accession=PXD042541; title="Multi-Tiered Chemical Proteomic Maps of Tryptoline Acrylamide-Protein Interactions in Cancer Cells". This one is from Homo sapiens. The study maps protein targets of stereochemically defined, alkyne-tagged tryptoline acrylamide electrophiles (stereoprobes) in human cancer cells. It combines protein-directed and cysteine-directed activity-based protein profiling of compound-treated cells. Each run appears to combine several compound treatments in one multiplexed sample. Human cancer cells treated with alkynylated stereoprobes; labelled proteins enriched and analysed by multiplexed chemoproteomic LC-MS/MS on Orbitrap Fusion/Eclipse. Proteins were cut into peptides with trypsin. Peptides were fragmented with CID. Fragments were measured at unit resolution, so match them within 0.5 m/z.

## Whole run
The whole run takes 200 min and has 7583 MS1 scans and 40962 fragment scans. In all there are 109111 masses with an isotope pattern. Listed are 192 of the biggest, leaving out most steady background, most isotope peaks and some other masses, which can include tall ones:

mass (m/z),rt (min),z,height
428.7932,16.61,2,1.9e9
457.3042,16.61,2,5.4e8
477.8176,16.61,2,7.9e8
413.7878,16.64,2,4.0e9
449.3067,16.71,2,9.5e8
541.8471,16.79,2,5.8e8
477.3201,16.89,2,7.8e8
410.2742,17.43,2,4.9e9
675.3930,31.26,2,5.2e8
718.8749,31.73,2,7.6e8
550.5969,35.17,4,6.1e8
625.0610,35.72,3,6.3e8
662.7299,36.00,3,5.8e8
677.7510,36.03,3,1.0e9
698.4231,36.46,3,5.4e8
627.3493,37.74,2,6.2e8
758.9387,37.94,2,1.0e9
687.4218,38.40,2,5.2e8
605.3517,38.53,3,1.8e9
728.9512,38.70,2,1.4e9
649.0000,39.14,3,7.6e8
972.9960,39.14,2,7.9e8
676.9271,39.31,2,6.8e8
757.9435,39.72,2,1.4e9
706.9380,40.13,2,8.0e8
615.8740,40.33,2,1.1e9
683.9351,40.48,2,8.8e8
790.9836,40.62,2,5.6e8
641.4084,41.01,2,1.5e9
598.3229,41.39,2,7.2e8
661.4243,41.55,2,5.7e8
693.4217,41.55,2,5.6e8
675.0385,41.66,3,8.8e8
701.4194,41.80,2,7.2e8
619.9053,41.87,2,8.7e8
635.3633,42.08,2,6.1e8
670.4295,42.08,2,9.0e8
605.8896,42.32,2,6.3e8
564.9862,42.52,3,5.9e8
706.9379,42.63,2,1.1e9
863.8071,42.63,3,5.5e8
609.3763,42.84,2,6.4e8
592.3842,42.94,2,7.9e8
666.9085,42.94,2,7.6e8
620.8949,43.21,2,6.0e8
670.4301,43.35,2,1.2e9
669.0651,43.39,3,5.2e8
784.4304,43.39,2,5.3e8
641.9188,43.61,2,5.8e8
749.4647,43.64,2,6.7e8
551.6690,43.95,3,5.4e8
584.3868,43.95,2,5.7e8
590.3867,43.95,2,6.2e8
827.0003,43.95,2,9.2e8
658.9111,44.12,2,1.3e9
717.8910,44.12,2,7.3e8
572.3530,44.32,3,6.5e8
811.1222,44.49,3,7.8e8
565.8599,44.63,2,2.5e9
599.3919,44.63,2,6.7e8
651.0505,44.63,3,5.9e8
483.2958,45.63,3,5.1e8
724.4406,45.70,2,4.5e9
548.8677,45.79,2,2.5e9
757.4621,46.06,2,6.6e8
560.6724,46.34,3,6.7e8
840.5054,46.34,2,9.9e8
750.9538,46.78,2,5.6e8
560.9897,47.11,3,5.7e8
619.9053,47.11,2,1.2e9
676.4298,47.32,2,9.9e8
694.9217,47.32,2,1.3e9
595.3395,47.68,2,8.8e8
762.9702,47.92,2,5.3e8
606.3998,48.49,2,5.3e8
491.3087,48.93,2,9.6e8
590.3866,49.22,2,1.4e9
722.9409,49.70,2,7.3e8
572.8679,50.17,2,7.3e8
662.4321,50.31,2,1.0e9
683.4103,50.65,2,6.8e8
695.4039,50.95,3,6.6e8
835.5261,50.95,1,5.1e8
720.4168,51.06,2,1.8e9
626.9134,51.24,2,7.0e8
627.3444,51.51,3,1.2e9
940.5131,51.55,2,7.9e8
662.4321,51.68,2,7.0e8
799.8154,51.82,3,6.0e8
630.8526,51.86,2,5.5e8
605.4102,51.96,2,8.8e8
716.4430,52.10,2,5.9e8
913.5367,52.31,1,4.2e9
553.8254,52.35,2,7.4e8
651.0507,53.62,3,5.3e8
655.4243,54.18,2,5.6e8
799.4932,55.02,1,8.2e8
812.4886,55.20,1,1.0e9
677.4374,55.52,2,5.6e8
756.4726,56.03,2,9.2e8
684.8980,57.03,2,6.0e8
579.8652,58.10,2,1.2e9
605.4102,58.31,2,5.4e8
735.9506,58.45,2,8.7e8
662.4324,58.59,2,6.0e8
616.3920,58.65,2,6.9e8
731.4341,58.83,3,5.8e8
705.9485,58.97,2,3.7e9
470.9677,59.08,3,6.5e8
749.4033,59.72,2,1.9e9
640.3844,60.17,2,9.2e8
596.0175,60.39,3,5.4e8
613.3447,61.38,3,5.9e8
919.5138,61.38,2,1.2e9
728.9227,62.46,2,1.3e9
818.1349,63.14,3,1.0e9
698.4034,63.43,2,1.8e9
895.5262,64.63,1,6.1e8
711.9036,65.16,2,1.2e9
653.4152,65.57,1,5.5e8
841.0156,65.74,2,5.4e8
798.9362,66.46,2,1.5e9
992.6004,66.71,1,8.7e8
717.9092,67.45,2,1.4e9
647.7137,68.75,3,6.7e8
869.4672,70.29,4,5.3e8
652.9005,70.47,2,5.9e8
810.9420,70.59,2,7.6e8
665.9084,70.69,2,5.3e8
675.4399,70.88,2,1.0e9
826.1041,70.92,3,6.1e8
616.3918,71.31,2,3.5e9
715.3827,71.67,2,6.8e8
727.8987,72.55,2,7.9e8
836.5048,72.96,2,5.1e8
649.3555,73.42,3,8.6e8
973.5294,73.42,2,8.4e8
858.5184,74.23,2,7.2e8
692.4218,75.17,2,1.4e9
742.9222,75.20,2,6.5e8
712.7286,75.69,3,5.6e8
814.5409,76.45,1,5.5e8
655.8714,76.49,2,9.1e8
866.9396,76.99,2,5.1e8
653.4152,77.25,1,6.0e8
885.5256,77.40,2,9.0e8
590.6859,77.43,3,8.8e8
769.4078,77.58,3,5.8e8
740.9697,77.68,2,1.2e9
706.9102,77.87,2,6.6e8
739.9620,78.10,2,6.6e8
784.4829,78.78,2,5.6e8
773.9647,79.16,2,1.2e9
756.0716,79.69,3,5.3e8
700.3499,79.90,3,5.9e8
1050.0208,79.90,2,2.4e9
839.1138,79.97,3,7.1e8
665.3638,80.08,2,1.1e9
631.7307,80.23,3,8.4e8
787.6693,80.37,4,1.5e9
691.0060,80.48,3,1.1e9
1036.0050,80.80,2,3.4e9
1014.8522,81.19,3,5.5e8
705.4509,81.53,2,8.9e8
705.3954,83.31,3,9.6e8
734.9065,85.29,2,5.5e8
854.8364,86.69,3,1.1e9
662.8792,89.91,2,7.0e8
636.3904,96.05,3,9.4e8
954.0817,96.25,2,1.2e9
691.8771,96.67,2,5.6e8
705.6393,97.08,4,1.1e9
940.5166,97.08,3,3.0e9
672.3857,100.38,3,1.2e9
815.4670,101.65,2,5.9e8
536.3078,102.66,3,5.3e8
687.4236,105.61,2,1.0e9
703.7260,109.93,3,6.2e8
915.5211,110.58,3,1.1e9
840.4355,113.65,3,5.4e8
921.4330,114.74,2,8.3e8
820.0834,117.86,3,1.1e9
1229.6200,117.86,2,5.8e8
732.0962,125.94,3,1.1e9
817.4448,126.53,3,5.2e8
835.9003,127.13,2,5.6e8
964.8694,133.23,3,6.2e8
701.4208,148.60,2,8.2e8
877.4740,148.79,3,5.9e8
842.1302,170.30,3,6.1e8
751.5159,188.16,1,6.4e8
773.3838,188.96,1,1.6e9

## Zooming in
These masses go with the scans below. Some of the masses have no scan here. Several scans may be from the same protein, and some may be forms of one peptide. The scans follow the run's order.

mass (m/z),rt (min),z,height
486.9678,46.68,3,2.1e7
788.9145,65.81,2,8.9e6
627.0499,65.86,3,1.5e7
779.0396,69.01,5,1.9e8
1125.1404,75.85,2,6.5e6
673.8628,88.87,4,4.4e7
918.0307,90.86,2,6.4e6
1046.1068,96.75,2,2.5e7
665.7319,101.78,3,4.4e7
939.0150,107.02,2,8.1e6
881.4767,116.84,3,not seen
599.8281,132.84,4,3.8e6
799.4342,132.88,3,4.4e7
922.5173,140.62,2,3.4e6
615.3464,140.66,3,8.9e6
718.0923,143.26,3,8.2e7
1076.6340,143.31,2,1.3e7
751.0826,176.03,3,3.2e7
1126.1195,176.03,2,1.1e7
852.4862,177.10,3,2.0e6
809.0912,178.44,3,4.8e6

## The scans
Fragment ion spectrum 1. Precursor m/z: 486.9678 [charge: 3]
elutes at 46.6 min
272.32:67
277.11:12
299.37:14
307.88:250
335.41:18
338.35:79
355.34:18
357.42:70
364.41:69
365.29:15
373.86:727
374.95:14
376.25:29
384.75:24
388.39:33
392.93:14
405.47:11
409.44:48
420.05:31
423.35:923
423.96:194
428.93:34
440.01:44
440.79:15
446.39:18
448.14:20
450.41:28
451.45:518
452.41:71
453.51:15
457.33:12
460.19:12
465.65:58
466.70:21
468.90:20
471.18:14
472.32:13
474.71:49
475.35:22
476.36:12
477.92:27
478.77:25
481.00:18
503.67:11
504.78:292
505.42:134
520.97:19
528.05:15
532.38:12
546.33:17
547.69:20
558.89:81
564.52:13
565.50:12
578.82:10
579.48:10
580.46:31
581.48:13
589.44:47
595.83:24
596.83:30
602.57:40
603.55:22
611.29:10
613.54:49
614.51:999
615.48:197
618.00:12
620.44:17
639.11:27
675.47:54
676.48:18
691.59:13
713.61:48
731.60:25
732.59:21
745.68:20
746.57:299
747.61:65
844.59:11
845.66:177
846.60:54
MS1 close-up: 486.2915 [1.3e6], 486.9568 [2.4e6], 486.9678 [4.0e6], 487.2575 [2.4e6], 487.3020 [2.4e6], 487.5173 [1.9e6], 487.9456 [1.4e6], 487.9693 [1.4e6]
Matched peaks:
y2^2: 307.88
b4^2: 373.86
b5^2: 423.35
y1: 451.45
y1+i: 452.41
b6^2: 504.78
y2: 614.51
y2+i: 615.48
b3: 675.47
b3+i: 676.48
y3: 713.61
b4: 746.57
b4+i: 747.61
b5: 845.66
b5+i: 846.60
Best hit: (tmtpro)-IQEAVYK(tmtpro)
Confidence: secure
Source protein: Nuclear pore membrane glycoprotein 210 (NUP210, Q8TEM1)

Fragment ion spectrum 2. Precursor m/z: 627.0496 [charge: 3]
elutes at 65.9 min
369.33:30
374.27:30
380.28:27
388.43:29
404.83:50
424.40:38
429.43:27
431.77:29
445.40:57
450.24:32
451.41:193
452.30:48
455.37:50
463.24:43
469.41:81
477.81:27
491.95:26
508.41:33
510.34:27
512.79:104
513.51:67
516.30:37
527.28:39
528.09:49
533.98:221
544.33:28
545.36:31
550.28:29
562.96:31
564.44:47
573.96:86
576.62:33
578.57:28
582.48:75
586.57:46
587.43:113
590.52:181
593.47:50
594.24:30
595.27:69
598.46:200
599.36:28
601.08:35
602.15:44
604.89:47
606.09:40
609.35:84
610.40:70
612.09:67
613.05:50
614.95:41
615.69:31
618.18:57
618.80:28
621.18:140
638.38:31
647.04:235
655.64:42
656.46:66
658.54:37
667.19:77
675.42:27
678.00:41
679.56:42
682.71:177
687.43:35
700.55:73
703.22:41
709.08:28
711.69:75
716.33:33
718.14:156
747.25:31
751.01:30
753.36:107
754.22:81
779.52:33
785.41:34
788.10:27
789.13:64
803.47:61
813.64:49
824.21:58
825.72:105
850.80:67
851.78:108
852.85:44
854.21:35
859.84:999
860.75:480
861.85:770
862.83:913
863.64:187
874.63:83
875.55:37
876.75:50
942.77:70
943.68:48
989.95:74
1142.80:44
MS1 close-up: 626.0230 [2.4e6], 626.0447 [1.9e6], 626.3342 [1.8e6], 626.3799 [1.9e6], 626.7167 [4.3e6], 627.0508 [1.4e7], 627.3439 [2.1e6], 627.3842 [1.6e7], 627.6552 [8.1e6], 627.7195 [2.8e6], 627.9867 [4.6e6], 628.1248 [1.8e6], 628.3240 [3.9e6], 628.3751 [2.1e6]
Matched peaks:
y3: 374.27
b3^2: 469.41
y5: 516.30
b4^2: 533.98
y6: 587.43
b5^2: 590.52
precursor-H2O^3: 621.18
b6^2: 647.04
b7^2: 682.71
y7: 700.55
b8^2: 718.14
b9^2: 753.36
y8: 813.64
Best hit: (tmtpro)-K(tmtpro)AEELLAAAAQR
Confidence: secure
Source protein: Synaptonemal complex central element protein 1 (SYCE1, Q8N0S2)

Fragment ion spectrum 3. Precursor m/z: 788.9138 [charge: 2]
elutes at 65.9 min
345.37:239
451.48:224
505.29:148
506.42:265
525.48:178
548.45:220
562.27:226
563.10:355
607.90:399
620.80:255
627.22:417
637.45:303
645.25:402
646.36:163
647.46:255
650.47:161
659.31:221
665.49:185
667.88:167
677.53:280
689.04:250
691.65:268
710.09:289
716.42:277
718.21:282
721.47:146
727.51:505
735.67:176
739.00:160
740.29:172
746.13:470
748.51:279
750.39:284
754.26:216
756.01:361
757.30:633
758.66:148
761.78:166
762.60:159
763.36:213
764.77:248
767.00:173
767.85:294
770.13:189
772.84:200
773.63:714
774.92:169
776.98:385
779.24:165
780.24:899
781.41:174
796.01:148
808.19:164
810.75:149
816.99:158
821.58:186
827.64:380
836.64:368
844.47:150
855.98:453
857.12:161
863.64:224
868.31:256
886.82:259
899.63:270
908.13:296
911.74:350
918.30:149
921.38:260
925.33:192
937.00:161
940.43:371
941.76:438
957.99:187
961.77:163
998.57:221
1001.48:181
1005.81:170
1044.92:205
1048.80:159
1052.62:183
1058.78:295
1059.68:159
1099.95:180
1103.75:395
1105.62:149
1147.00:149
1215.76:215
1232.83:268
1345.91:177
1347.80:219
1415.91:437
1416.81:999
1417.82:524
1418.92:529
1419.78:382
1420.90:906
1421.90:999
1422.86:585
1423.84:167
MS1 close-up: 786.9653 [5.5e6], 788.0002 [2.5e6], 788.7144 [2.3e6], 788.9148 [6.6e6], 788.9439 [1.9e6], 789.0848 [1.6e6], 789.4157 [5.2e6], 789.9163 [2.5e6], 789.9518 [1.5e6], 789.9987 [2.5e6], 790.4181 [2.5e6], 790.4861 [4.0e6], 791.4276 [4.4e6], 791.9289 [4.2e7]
Matched peaks:
y3: 345.37
b2: 525.48
y5: 637.45
y6: 750.39
precursor-H2O^2: 780.24
y7: 821.58
b5: 827.64
b6: 940.43
y9: 1052.62
b7: 1103.75
y10: 1215.76
b8: 1232.83
Best hit: (tmtpro)-GYC(cam)AALYEGLR
Confidence: probable
Source protein: Gametogenetin-binding protein 2 (GGNBP2, Q9H3C7)

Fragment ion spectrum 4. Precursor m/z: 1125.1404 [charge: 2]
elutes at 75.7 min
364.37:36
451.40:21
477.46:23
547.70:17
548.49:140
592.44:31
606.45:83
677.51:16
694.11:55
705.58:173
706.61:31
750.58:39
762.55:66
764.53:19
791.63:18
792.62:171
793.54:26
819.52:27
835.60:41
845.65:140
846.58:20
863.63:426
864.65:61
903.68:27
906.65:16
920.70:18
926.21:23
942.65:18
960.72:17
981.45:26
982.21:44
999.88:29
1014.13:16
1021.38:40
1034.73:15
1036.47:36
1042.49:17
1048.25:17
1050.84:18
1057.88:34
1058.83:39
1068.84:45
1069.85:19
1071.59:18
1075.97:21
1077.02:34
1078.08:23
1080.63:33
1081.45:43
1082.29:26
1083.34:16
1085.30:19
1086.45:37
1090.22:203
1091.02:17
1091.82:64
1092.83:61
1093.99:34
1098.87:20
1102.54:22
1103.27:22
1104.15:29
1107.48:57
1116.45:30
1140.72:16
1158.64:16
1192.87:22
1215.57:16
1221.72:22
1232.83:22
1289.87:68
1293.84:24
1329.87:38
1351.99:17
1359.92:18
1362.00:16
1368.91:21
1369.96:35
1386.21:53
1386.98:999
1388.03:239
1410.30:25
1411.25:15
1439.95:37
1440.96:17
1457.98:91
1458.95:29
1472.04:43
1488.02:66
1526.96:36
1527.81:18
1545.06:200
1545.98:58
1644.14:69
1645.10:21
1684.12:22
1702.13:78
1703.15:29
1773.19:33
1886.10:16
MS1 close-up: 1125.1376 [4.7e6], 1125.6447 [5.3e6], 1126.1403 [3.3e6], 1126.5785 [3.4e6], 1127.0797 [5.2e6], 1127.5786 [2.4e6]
Matched peaks:
b3: 364.37
y1: 451.40
b4: 477.46
y2: 548.49
b5: 606.45
y10^2: 694.11
b6: 705.58
b6+i: 706.61
b7: 762.55
y4: 792.62
y4+i: 793.54
a8: 835.60
b8-H2O: 845.65
b8-H2O+i: 846.58
b8: 863.63
b8+i: 864.65
y5-NH3: 903.68
y5: 920.70
b9: 960.72
y6: 1034.73
b10: 1057.88
y17^2: 1068.84
y7: 1091.82
precursor-H2O^2: 1116.45
y8: 1192.87
y9: 1289.87
b13: 1329.87
y10-H2O: 1368.91
y10-NH3: 1369.96
y10: 1386.98
y10+i: 1388.03
b14-H2O: 1439.95
b14: 1457.98
b14+i: 1458.95
y11: 1488.02
y12: 1545.06
y12+i: 1545.98
y13: 1644.14
y13+i: 1645.10
b16-H2O: 1684.12
b16: 1702.13
b16+i: 1703.15
y14: 1773.19
Best hit: LHIIEVGTPPTGNQPFPK(tmtpro)
Confidence: secure
Source protein: Clathrin heavy chain 1 (CLTC, Q00610)

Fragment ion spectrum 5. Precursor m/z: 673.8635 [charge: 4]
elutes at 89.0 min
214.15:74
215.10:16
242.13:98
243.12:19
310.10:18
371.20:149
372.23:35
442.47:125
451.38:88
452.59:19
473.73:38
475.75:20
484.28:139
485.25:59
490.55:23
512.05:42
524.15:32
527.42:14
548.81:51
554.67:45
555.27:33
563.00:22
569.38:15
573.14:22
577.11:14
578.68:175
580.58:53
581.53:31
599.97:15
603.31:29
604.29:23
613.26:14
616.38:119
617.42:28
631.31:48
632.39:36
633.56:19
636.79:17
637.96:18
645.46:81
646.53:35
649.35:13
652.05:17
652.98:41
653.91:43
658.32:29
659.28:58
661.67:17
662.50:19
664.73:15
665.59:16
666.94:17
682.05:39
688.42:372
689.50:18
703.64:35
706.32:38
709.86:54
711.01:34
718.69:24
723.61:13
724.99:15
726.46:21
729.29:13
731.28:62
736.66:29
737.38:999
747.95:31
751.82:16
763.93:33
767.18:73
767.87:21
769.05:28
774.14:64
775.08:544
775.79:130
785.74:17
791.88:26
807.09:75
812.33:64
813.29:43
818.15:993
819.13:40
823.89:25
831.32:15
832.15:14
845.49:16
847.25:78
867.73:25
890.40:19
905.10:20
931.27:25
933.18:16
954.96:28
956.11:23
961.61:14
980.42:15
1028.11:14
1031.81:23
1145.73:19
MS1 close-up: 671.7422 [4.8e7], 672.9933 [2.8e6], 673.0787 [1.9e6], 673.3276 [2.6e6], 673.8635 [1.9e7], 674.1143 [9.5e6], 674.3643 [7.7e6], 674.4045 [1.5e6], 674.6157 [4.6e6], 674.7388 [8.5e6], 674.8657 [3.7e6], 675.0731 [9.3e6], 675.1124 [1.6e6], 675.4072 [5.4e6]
Matched peaks: nothing assigned
Best hit: no peptide assigned

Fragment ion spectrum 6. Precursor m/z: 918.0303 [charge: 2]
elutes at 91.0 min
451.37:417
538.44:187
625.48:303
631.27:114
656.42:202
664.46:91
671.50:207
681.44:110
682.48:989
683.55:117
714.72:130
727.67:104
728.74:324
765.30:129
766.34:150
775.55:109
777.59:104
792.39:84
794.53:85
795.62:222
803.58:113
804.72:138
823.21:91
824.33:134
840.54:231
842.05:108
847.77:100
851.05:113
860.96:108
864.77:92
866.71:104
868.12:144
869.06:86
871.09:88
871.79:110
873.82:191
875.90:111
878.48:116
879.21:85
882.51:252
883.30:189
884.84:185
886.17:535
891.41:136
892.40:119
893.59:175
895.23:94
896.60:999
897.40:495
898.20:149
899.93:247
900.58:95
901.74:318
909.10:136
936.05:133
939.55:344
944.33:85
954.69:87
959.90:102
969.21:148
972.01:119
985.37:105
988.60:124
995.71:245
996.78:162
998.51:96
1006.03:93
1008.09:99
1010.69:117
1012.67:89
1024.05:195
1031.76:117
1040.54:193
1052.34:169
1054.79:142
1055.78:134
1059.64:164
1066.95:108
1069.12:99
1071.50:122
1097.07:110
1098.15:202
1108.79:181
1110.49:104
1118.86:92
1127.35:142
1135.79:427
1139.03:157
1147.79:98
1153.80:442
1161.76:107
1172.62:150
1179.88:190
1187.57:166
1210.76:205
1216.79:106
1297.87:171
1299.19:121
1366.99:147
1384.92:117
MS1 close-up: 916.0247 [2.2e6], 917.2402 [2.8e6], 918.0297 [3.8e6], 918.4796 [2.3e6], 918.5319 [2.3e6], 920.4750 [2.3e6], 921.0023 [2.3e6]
Matched peaks:
y1: 451.37
y2: 538.44
y3: 625.48
b7: 656.42
y4-H2O: 664.46
y4: 682.48
y4+i: 683.55
y5-H2O: 777.59
y5: 795.62
b9: 840.54
y6: 896.60
precursor-H2O^2: 909.10
b10: 939.55
y7: 995.71
y7+i: 996.78
y8: 1108.79
b12-H2O: 1135.79
b12: 1153.80
y9-H2O: 1161.76
y9: 1179.88
b13: 1210.76
b14: 1297.87
b15: 1384.92
Best hit: AVDPSSVALVTLGSSK(tmtpro)
Confidence: secure
Source protein: Nuclear pore membrane glycoprotein 210 (NUP210, Q8TEM1)

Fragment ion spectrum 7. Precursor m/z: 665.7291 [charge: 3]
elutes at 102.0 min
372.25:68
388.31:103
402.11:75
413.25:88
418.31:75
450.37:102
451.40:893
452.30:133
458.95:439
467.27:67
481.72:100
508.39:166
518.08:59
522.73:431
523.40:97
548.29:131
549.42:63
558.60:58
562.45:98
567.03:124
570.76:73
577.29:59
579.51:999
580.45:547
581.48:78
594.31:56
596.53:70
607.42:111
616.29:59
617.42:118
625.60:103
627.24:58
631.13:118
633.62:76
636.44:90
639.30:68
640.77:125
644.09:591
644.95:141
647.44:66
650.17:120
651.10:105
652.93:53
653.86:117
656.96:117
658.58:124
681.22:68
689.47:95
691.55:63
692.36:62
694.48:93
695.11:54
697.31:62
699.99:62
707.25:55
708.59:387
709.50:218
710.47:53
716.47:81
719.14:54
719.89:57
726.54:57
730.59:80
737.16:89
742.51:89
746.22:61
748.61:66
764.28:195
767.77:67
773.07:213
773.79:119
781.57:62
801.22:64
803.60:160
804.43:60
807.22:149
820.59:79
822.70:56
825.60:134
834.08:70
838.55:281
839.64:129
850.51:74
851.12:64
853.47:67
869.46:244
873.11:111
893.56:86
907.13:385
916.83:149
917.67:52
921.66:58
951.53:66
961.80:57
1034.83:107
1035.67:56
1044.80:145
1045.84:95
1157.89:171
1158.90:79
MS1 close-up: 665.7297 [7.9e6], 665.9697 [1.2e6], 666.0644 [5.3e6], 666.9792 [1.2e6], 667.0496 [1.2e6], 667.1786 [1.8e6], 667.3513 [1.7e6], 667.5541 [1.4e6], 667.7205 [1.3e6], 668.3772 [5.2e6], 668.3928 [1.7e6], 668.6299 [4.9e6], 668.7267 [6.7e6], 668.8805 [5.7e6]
Matched peaks:
b1: 418.31
y1: 451.40
y1+i: 452.30
b6^2: 458.95
b7^2: 522.73
y2-H2O: 562.45
b8^2: 579.51
y2: 580.45
y2+i: 581.48
b9^2: 644.09
b4: 689.47
b10^2: 708.59
y3: 709.50
b11^2: 773.07
b5: 803.60
b5+i: 804.43
y4: 838.55
y4+i: 839.64
y5: 951.53
b7: 1044.80
b7+i: 1045.84
b8: 1157.89
b8+i: 1158.90
Best hit: (tmtpro)-ISALNLQIEEEK(tmtpro)
Confidence: secure
Source protein: Synaptonemal complex central element protein 1 (SYCE1, Q8N0S2)

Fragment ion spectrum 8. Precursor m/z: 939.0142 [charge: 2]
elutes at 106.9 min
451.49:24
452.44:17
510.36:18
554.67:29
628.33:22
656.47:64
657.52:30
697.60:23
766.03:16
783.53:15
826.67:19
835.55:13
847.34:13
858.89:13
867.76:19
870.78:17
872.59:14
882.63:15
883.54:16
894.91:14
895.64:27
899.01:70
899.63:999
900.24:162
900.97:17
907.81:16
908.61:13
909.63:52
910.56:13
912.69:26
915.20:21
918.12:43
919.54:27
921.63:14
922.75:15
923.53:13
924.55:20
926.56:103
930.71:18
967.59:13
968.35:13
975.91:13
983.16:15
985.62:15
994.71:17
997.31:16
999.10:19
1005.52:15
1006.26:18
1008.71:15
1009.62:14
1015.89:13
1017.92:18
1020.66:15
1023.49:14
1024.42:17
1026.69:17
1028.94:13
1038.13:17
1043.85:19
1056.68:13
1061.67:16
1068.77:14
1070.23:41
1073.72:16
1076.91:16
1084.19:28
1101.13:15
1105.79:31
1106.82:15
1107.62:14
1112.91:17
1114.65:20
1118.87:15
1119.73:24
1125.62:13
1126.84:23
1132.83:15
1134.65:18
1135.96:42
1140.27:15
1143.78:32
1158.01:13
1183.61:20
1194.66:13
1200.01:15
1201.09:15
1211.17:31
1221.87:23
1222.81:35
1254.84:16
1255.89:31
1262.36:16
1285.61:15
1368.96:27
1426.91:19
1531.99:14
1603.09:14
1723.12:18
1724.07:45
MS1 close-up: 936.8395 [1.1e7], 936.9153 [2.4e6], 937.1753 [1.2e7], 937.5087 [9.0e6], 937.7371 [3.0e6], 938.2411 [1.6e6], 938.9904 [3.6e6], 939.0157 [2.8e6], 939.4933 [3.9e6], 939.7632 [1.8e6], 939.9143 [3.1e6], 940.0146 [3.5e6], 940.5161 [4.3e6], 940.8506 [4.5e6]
Matched peaks: nothing assigned
Best hit: unidentified

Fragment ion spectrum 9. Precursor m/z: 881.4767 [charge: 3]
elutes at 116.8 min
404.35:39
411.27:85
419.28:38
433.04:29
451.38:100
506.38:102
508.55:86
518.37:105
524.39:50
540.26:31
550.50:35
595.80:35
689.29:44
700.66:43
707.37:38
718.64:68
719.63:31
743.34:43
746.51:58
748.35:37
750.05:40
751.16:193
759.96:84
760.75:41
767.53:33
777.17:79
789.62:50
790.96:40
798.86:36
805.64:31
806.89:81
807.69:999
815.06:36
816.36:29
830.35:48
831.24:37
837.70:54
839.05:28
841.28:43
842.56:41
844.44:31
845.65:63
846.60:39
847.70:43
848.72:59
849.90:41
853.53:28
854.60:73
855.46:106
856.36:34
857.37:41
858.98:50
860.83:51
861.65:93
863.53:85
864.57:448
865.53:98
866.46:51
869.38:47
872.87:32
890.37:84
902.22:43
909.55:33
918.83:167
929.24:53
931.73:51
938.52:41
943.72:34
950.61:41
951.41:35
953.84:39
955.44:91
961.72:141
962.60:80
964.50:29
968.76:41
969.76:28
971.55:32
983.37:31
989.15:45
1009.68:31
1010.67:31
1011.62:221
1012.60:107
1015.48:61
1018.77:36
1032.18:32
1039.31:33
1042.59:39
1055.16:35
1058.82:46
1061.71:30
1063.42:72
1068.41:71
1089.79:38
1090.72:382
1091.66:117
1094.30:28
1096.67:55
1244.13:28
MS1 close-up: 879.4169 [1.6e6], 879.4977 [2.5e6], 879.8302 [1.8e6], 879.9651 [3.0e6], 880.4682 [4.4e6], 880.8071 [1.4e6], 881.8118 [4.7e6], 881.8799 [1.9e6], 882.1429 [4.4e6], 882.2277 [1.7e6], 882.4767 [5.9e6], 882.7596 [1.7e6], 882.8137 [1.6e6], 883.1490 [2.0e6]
Matched peaks:
b1: 419.28
y1: 451.38
y7^2: 506.38
y2: 508.55
b2: 518.37
b11-H2O^2: 751.16
b11^2: 759.96
y5 or b12-H2O^2: 807.69
y6: 864.57
y6+i: 865.53
b13^2: 890.37
b14^2: 918.83
y15^2: 950.61
b6: 961.72
b6+i: 962.60
y7: 1011.62
y7+i: 1012.60
b7: 1090.72
b7+i: 1091.66
Best hit: (tmtpro)-NVPQFAEPTETLFGPDSGK(tmtpro)
Confidence: secure
Source protein: Gametogenetin-binding protein 2 (GGNBP2, Q9H3C7)

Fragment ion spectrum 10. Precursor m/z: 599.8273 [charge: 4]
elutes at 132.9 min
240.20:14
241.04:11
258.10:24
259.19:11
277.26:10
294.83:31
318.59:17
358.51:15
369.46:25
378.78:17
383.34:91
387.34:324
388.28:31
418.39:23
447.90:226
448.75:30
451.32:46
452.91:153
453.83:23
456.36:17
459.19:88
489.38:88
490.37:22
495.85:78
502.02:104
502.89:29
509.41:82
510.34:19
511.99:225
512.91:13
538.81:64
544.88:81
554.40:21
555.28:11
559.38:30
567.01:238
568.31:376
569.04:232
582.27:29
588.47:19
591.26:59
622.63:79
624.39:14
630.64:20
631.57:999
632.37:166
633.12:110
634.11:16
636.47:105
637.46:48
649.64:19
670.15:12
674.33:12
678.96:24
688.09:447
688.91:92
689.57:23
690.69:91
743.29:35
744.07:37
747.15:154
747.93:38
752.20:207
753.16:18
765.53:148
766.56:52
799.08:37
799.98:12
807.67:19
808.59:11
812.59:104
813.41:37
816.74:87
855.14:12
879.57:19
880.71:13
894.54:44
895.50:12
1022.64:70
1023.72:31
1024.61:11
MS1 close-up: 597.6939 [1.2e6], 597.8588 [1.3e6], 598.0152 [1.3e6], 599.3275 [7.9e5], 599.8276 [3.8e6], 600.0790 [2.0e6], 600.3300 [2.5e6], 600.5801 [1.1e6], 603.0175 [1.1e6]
Matched peaks:
y2^2: 294.83
b4^2: 383.34
y4^2: 387.34
b1: 418.39
b5^2: 447.90
y1: 451.32
y5^2: 452.91
y9^3: 459.19
b2: 489.38
b2+i: 490.37
y10^3: 502.02
y6^2: 509.41
b6^2: 511.99
y11^3: 544.88
b7-H2O^2: 559.38
y7^2: 567.01
b7^2: 568.31
y8^2: 631.57
b8^2: 633.12
b3: 636.47
b3+i: 637.46
y9^2: 688.09
b9^2: 690.69
b10^2: 747.15
y10^2: 752.20
b4: 765.53
b4+i: 766.56
b11^2: 812.59
y11^2: 816.74
b5: 894.54
b5+i: 895.50
b6: 1022.64
b6+i: 1023.72
Best hit: (tmtpro)-LAFEEQLEDLMGQHK(tmtpro)
Confidence: secure
Source protein: Synaptonemal complex central element protein 1 (SYCE1, Q8N0S2)

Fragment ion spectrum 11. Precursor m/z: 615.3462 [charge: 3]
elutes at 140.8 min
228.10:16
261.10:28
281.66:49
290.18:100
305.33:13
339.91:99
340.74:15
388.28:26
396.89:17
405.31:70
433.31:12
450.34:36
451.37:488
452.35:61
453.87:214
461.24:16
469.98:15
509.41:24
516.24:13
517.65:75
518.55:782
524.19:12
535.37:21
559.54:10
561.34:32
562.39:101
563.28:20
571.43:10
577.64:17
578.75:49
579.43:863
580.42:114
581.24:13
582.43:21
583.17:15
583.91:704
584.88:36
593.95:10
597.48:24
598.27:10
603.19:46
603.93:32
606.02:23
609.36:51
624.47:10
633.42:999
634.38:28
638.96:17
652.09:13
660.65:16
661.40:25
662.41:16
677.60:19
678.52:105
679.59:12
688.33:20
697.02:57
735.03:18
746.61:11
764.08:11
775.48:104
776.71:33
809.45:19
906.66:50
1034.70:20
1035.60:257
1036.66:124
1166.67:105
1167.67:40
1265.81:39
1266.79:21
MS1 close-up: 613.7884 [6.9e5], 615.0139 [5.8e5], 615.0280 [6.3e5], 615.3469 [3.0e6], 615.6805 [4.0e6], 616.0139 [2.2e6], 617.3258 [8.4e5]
Matched peaks:
y2^2: 290.18
y3^2: 339.91
y4^2: 405.31
y1: 451.37
y1+i: 452.35
b5^2: 453.87
b6-H2O^2: 509.41
b6^2: 518.55
y6^2: 535.37
y2-H2O: 561.34
y2-NH3: 562.39
y2-NH3+i: 563.28
y2: 579.43
y2+i: 580.42
b7^2: 583.91
precursor-H2O^3: 609.36
b8^2: 633.42
y3-NH3: 661.40
y3: 678.52
y3+i: 679.59
b4: 775.48
b5: 906.66
b6: 1035.60
b6+i: 1036.66
b7: 1166.67
b7+i: 1167.67
b8: 1265.81
b8+i: 1266.79
Best hit: (tmtpro)-IEDLMEMVQK(tmtpro)
Confidence: secure
Source protein: Synaptonemal complex central element protein 1 (SYCE1, Q8N0S2)

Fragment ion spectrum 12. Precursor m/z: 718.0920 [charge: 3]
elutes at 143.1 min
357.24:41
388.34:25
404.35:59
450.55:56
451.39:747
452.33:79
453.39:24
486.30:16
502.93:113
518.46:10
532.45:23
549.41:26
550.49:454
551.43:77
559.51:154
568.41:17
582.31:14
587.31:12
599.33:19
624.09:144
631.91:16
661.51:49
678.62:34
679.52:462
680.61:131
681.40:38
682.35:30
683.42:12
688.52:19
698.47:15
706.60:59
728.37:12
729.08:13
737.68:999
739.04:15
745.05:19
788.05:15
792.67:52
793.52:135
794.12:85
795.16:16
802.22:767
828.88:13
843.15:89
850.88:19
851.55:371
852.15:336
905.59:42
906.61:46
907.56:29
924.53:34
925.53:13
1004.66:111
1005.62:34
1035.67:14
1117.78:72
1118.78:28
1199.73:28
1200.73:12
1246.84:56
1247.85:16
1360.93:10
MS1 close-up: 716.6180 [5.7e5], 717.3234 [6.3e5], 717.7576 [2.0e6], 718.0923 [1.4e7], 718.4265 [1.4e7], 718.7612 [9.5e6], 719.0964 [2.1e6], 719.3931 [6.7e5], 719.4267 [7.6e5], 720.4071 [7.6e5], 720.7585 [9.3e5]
Matched peaks:
b1: 404.35
y1: 451.39
y1+i: 452.33
b7^2: 502.93
y2-H2O: 532.45
y2: 550.49
b8^2: 559.51
b9^2: 624.09
y3 or b4: 679.52
y10^2 or b11^2: 737.68
b12^2: 802.22
b13^2: 851.55
b6: 905.59
y5: 906.61
y5+i: 907.56
b7: 1004.66
b7+i: 1005.62
b8: 1117.78
b8+i: 1118.78
b9: 1246.84
Best hit: (tmtpro)-VFGAPEVLENLEVK(tmtpro)
Confidence: secure
Source protein: Nuclear pore membrane glycoprotein 210 (NUP210, Q8TEM1)

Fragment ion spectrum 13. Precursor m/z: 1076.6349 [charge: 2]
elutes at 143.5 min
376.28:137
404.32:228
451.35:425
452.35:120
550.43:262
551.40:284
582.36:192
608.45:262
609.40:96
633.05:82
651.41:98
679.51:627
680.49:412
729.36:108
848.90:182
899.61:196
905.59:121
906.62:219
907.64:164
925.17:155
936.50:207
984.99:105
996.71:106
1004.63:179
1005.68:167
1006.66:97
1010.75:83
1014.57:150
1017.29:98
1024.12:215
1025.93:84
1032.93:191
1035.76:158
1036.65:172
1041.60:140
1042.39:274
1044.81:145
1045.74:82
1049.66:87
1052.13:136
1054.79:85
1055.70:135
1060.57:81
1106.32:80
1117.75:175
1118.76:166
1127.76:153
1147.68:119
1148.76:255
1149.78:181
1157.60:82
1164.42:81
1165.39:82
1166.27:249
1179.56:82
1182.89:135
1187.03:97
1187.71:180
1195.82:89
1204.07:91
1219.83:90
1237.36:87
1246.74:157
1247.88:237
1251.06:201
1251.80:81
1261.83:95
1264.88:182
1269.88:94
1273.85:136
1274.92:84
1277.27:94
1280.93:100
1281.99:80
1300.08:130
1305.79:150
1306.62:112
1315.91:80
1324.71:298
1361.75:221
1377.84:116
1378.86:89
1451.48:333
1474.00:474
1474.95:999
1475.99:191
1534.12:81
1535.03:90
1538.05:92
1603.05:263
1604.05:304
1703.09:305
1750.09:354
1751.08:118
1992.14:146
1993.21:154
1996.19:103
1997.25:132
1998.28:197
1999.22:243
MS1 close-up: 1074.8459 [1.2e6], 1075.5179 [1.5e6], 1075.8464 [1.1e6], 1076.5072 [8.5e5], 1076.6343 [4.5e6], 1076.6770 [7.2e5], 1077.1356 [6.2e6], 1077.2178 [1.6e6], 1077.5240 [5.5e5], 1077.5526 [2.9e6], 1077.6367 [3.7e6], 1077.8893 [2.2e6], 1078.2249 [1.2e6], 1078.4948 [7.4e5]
Same neutral mass as scan 12, in a different charge state and at about the same time. Recurring here: scan 12's b1, b6, b7, b8, b9, y1, y2 and y5.
Matched peaks:
a1: 376.28
b1: 404.32
y1: 451.35
y1+i: 452.35
y2: 550.43
b2: 551.40
b3: 608.45
b3+i: 609.40
a4: 651.41
y3 or b4: 679.51
b6: 905.59
y5: 906.62
b7: 1004.63
y6: 1035.76
b8: 1117.75
y7: 1148.76
y7+i: 1149.78
b9: 1246.74
y8: 1247.88
y10: 1474.00
b12: 1603.05
b12+i: 1604.05
Best hit: (tmtpro)-VFGAPEVLENLEVK(tmtpro)
Confidence: secure
Source protein: Nuclear pore membrane glycoprotein 210 (NUP210, Q8TEM1)

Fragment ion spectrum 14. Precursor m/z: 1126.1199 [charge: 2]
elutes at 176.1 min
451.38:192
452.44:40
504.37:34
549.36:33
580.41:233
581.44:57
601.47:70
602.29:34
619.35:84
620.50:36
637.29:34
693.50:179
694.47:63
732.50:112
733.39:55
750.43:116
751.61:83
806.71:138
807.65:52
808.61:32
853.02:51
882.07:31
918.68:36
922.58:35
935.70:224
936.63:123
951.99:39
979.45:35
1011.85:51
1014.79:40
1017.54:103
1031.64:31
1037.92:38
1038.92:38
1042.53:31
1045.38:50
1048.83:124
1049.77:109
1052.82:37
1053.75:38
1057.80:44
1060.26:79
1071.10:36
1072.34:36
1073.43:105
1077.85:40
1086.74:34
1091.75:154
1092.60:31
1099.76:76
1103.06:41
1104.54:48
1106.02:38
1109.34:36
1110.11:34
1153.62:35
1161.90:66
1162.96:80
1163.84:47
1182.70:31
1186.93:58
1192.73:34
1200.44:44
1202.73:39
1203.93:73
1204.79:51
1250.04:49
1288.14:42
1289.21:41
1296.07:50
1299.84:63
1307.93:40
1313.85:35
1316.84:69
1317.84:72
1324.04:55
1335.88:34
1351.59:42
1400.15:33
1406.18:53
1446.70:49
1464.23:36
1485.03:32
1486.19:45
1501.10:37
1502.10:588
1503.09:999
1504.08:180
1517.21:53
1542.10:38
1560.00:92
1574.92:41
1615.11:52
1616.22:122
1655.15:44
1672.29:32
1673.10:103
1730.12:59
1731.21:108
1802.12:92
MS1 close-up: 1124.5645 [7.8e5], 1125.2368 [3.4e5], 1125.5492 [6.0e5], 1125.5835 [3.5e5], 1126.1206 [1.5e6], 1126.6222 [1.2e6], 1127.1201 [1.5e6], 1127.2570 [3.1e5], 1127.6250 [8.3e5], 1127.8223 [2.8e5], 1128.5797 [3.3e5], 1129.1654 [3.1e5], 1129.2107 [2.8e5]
Matched peaks:
y1 or b4: 451.38
b5-H2O: 504.37
y2: 580.41
y2+i: 581.44
b6-H2O: 619.35
b6-H2O+i: 620.50
b6: 637.29
y3: 693.50
y3+i: 694.47
b7-H2O: 732.50
b7-H2O+i: 733.39
b7: 750.43
y4: 806.71
y4+i: 807.65
y5-NH3: 918.68
y5: 935.70
y5+i: 936.63
y15^2: 1017.54
y6: 1048.83
b10-NH3: 1073.43
y7: 1161.90
b12-NH3: 1299.84
b12: 1316.84
b12+i: 1317.84
y10-NH3: 1485.03
y10: 1502.10
y11: 1615.11
y12: 1730.12
Best hit: AFMTADLPNELIELLEK(tmtpro)
Confidence: secure
Source protein: Clathrin heavy chain 1 (CLTC, Q00610) (or a close relative)

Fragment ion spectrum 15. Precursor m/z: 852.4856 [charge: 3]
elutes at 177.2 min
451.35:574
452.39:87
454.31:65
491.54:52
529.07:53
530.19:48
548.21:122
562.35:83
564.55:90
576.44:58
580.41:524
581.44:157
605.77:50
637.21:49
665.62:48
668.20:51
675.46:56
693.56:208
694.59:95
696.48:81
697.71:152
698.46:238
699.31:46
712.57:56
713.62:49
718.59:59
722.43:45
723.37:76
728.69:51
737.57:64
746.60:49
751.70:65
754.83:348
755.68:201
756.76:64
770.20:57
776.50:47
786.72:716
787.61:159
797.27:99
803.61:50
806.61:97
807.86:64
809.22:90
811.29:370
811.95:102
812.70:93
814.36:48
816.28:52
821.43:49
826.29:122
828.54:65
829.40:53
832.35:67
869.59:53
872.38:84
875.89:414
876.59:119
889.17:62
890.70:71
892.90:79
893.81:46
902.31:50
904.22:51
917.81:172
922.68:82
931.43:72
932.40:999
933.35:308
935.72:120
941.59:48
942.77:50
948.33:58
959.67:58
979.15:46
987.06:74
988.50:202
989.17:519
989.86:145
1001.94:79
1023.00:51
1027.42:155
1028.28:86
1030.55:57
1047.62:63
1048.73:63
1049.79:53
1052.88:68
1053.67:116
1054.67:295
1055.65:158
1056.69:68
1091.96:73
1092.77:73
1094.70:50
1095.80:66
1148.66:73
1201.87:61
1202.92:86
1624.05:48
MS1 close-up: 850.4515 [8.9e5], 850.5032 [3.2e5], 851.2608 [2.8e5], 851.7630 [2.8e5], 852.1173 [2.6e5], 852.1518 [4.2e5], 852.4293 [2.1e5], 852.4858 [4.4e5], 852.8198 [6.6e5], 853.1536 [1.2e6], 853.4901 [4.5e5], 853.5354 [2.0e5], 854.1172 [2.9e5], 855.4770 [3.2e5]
Compared with scan 14, this peptide measures about 304.21 Da heavier. The peaks in common include that scan's y2, y3, y4 and y5. Shifted by that mass: scan 14's b6 to 941.59, b7 to 1054.67.
Matched peaks:
y1: 451.35
y1+i: 452.39
y2-H2O: 562.35
b8^2: 576.44
y2: 580.41
y2+i: 581.44
y3: 693.56
y3+i: 694.59
b4-H2O: 737.57
y10^2: 751.70
b11^2: 754.83
y4: 806.61
b12^2: 811.29
b13^2: 875.89
y5-H2O: 917.81
b14^2: 932.40
y5: 935.72
b6: 941.59
b15^2: 988.50
b7: 1054.67
b7+i: 1055.65
Best hit: (tmtpro)-AFMTADLPNELIELLEK(tmtpro)
Confidence: secure
Source protein: Clathrin heavy chain 1 (CLTC, Q00610) (or a close relative)

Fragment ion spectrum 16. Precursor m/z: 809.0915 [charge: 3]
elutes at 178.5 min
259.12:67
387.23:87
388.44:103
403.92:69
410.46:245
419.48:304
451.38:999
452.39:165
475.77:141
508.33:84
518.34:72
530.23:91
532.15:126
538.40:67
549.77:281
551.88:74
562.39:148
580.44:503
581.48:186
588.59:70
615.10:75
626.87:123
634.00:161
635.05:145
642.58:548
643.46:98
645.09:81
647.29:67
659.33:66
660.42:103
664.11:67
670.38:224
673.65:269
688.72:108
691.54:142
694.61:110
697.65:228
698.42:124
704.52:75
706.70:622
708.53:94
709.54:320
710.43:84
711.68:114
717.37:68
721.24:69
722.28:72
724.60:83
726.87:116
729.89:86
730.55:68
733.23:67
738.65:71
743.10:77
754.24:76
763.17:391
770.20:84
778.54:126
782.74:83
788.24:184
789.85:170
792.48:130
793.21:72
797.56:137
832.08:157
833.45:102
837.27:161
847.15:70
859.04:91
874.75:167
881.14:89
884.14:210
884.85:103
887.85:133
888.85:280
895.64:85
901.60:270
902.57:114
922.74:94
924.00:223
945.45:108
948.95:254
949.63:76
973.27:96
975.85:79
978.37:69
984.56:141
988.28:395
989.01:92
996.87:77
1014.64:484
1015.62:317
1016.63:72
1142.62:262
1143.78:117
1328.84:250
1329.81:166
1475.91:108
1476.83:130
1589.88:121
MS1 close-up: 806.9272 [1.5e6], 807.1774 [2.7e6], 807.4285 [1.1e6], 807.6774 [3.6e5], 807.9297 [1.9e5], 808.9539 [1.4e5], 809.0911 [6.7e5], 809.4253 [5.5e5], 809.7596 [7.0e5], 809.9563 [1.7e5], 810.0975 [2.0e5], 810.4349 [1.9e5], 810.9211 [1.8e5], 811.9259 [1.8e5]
Matched peaks:
y4^2: 419.48
y1: 451.38
y1+i: 452.39
b5: 530.23
y2-H2O: 562.39
y2: 580.44
y2+i: 581.48
y7^2: 642.58
b6: 659.33
y8-H2O^2: 697.65
y8^2: 706.70
y3: 709.54
y3+i: 710.43
b12^2: 738.65
y9-H2O^2: 754.24
y9^2: 763.17
b14^2: 859.04
y11^2: 884.14
b8: 901.60
b8+i: 902.57
b16^2: 988.28
b9: 1014.64
b9+i: 1015.62
b10: 1142.62
b10+i: 1143.78
b11: 1328.84
b11+i: 1329.81
b12: 1475.91
Best hit: DTELAEELLQWFLQEEK(tmtpro)
Confidence: secure
Source protein: Clathrin heavy chain 1 (CLTC, Q00610)

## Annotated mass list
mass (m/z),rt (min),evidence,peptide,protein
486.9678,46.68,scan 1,(tmtpro)-IQEAVYK(tmtpro),NUP210
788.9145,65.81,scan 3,(tmtpro)-GYC(cam)AALYEGLR,GGNBP2
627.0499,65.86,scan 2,(tmtpro)-K(tmtpro)AEELLAAAAQR,SYCE1
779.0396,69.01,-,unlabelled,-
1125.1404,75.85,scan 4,LHIIEVGTPPTGNQPFPK(tmtpro),CLTC
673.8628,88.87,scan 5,unlabelled,-
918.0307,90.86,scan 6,AVDPSSVALVTLGSSK(tmtpro),NUP210
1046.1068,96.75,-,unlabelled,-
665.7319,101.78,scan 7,(tmtpro)-ISALNLQIEEEK(tmtpro),SYCE1
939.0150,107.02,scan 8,unlabelled,-
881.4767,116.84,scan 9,(tmtpro)-NVPQFAEPTETLFGPDSGK(tmtpro),GGNBP2
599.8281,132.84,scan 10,(tmtpro)-LAFEEQLEDLMGQHK(tmtpro),SYCE1
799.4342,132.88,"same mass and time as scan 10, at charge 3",(tmtpro)-LAFEEQLEDLMGQHK(tmtpro),SYCE1
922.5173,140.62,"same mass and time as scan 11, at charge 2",(tmtpro)-IEDLMEMVQK(tmtpro),SYCE1
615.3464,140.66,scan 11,(tmtpro)-IEDLMEMVQK(tmtpro),SYCE1
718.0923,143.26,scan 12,(tmtpro)-VFGAPEVLENLEVK(tmtpro),NUP210
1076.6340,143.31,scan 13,(tmtpro)-VFGAPEVLENLEVK(tmtpro),NUP210
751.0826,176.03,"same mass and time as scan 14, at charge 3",AFMTADLPNELIELLEK(tmtpro),CLTC (or a close relative)
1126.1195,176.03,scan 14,AFMTADLPNELIELLEK(tmtpro),CLTC (or a close relative)
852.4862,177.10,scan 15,(tmtpro)-AFMTADLPNELIELLEK(tmtpro),CLTC (or a close relative)
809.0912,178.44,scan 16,DTELAEELLQWFLQEEK(tmtpro),CLTC

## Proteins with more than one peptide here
- Scans 1, 6, 12 and 13: 3 peptides of Nuclear pore membrane glycoprotein 210 (NUP210, Q8TEM1). These scans cover residues 222-228, 645-660 and 1711-1724 of its 1887 residues.
- Scans 2, 7, 10 and 11: 4 peptides of Synaptonemal complex central element protein 1 (SYCE1, Q8N0S2). These scans cover residues 33-42, 137-148, 156-170 and 249-260 of its 351 residues.
- Scans 3 and 9: 2 peptides of Gametogenetin-binding protein 2 (GGNBP2, Q9H3C7). These scans cover residues 241-251 and 603-621 of its 697 residues.
- Scans 4, 14, 15 and 16: 3 peptides of Clathrin heavy chain 1 (CLTC, Q00610). These scans cover residues 228-245, 994-1010 and 1546-1562 of its 1675 residues. 1 of the peptides could also come from a close relative.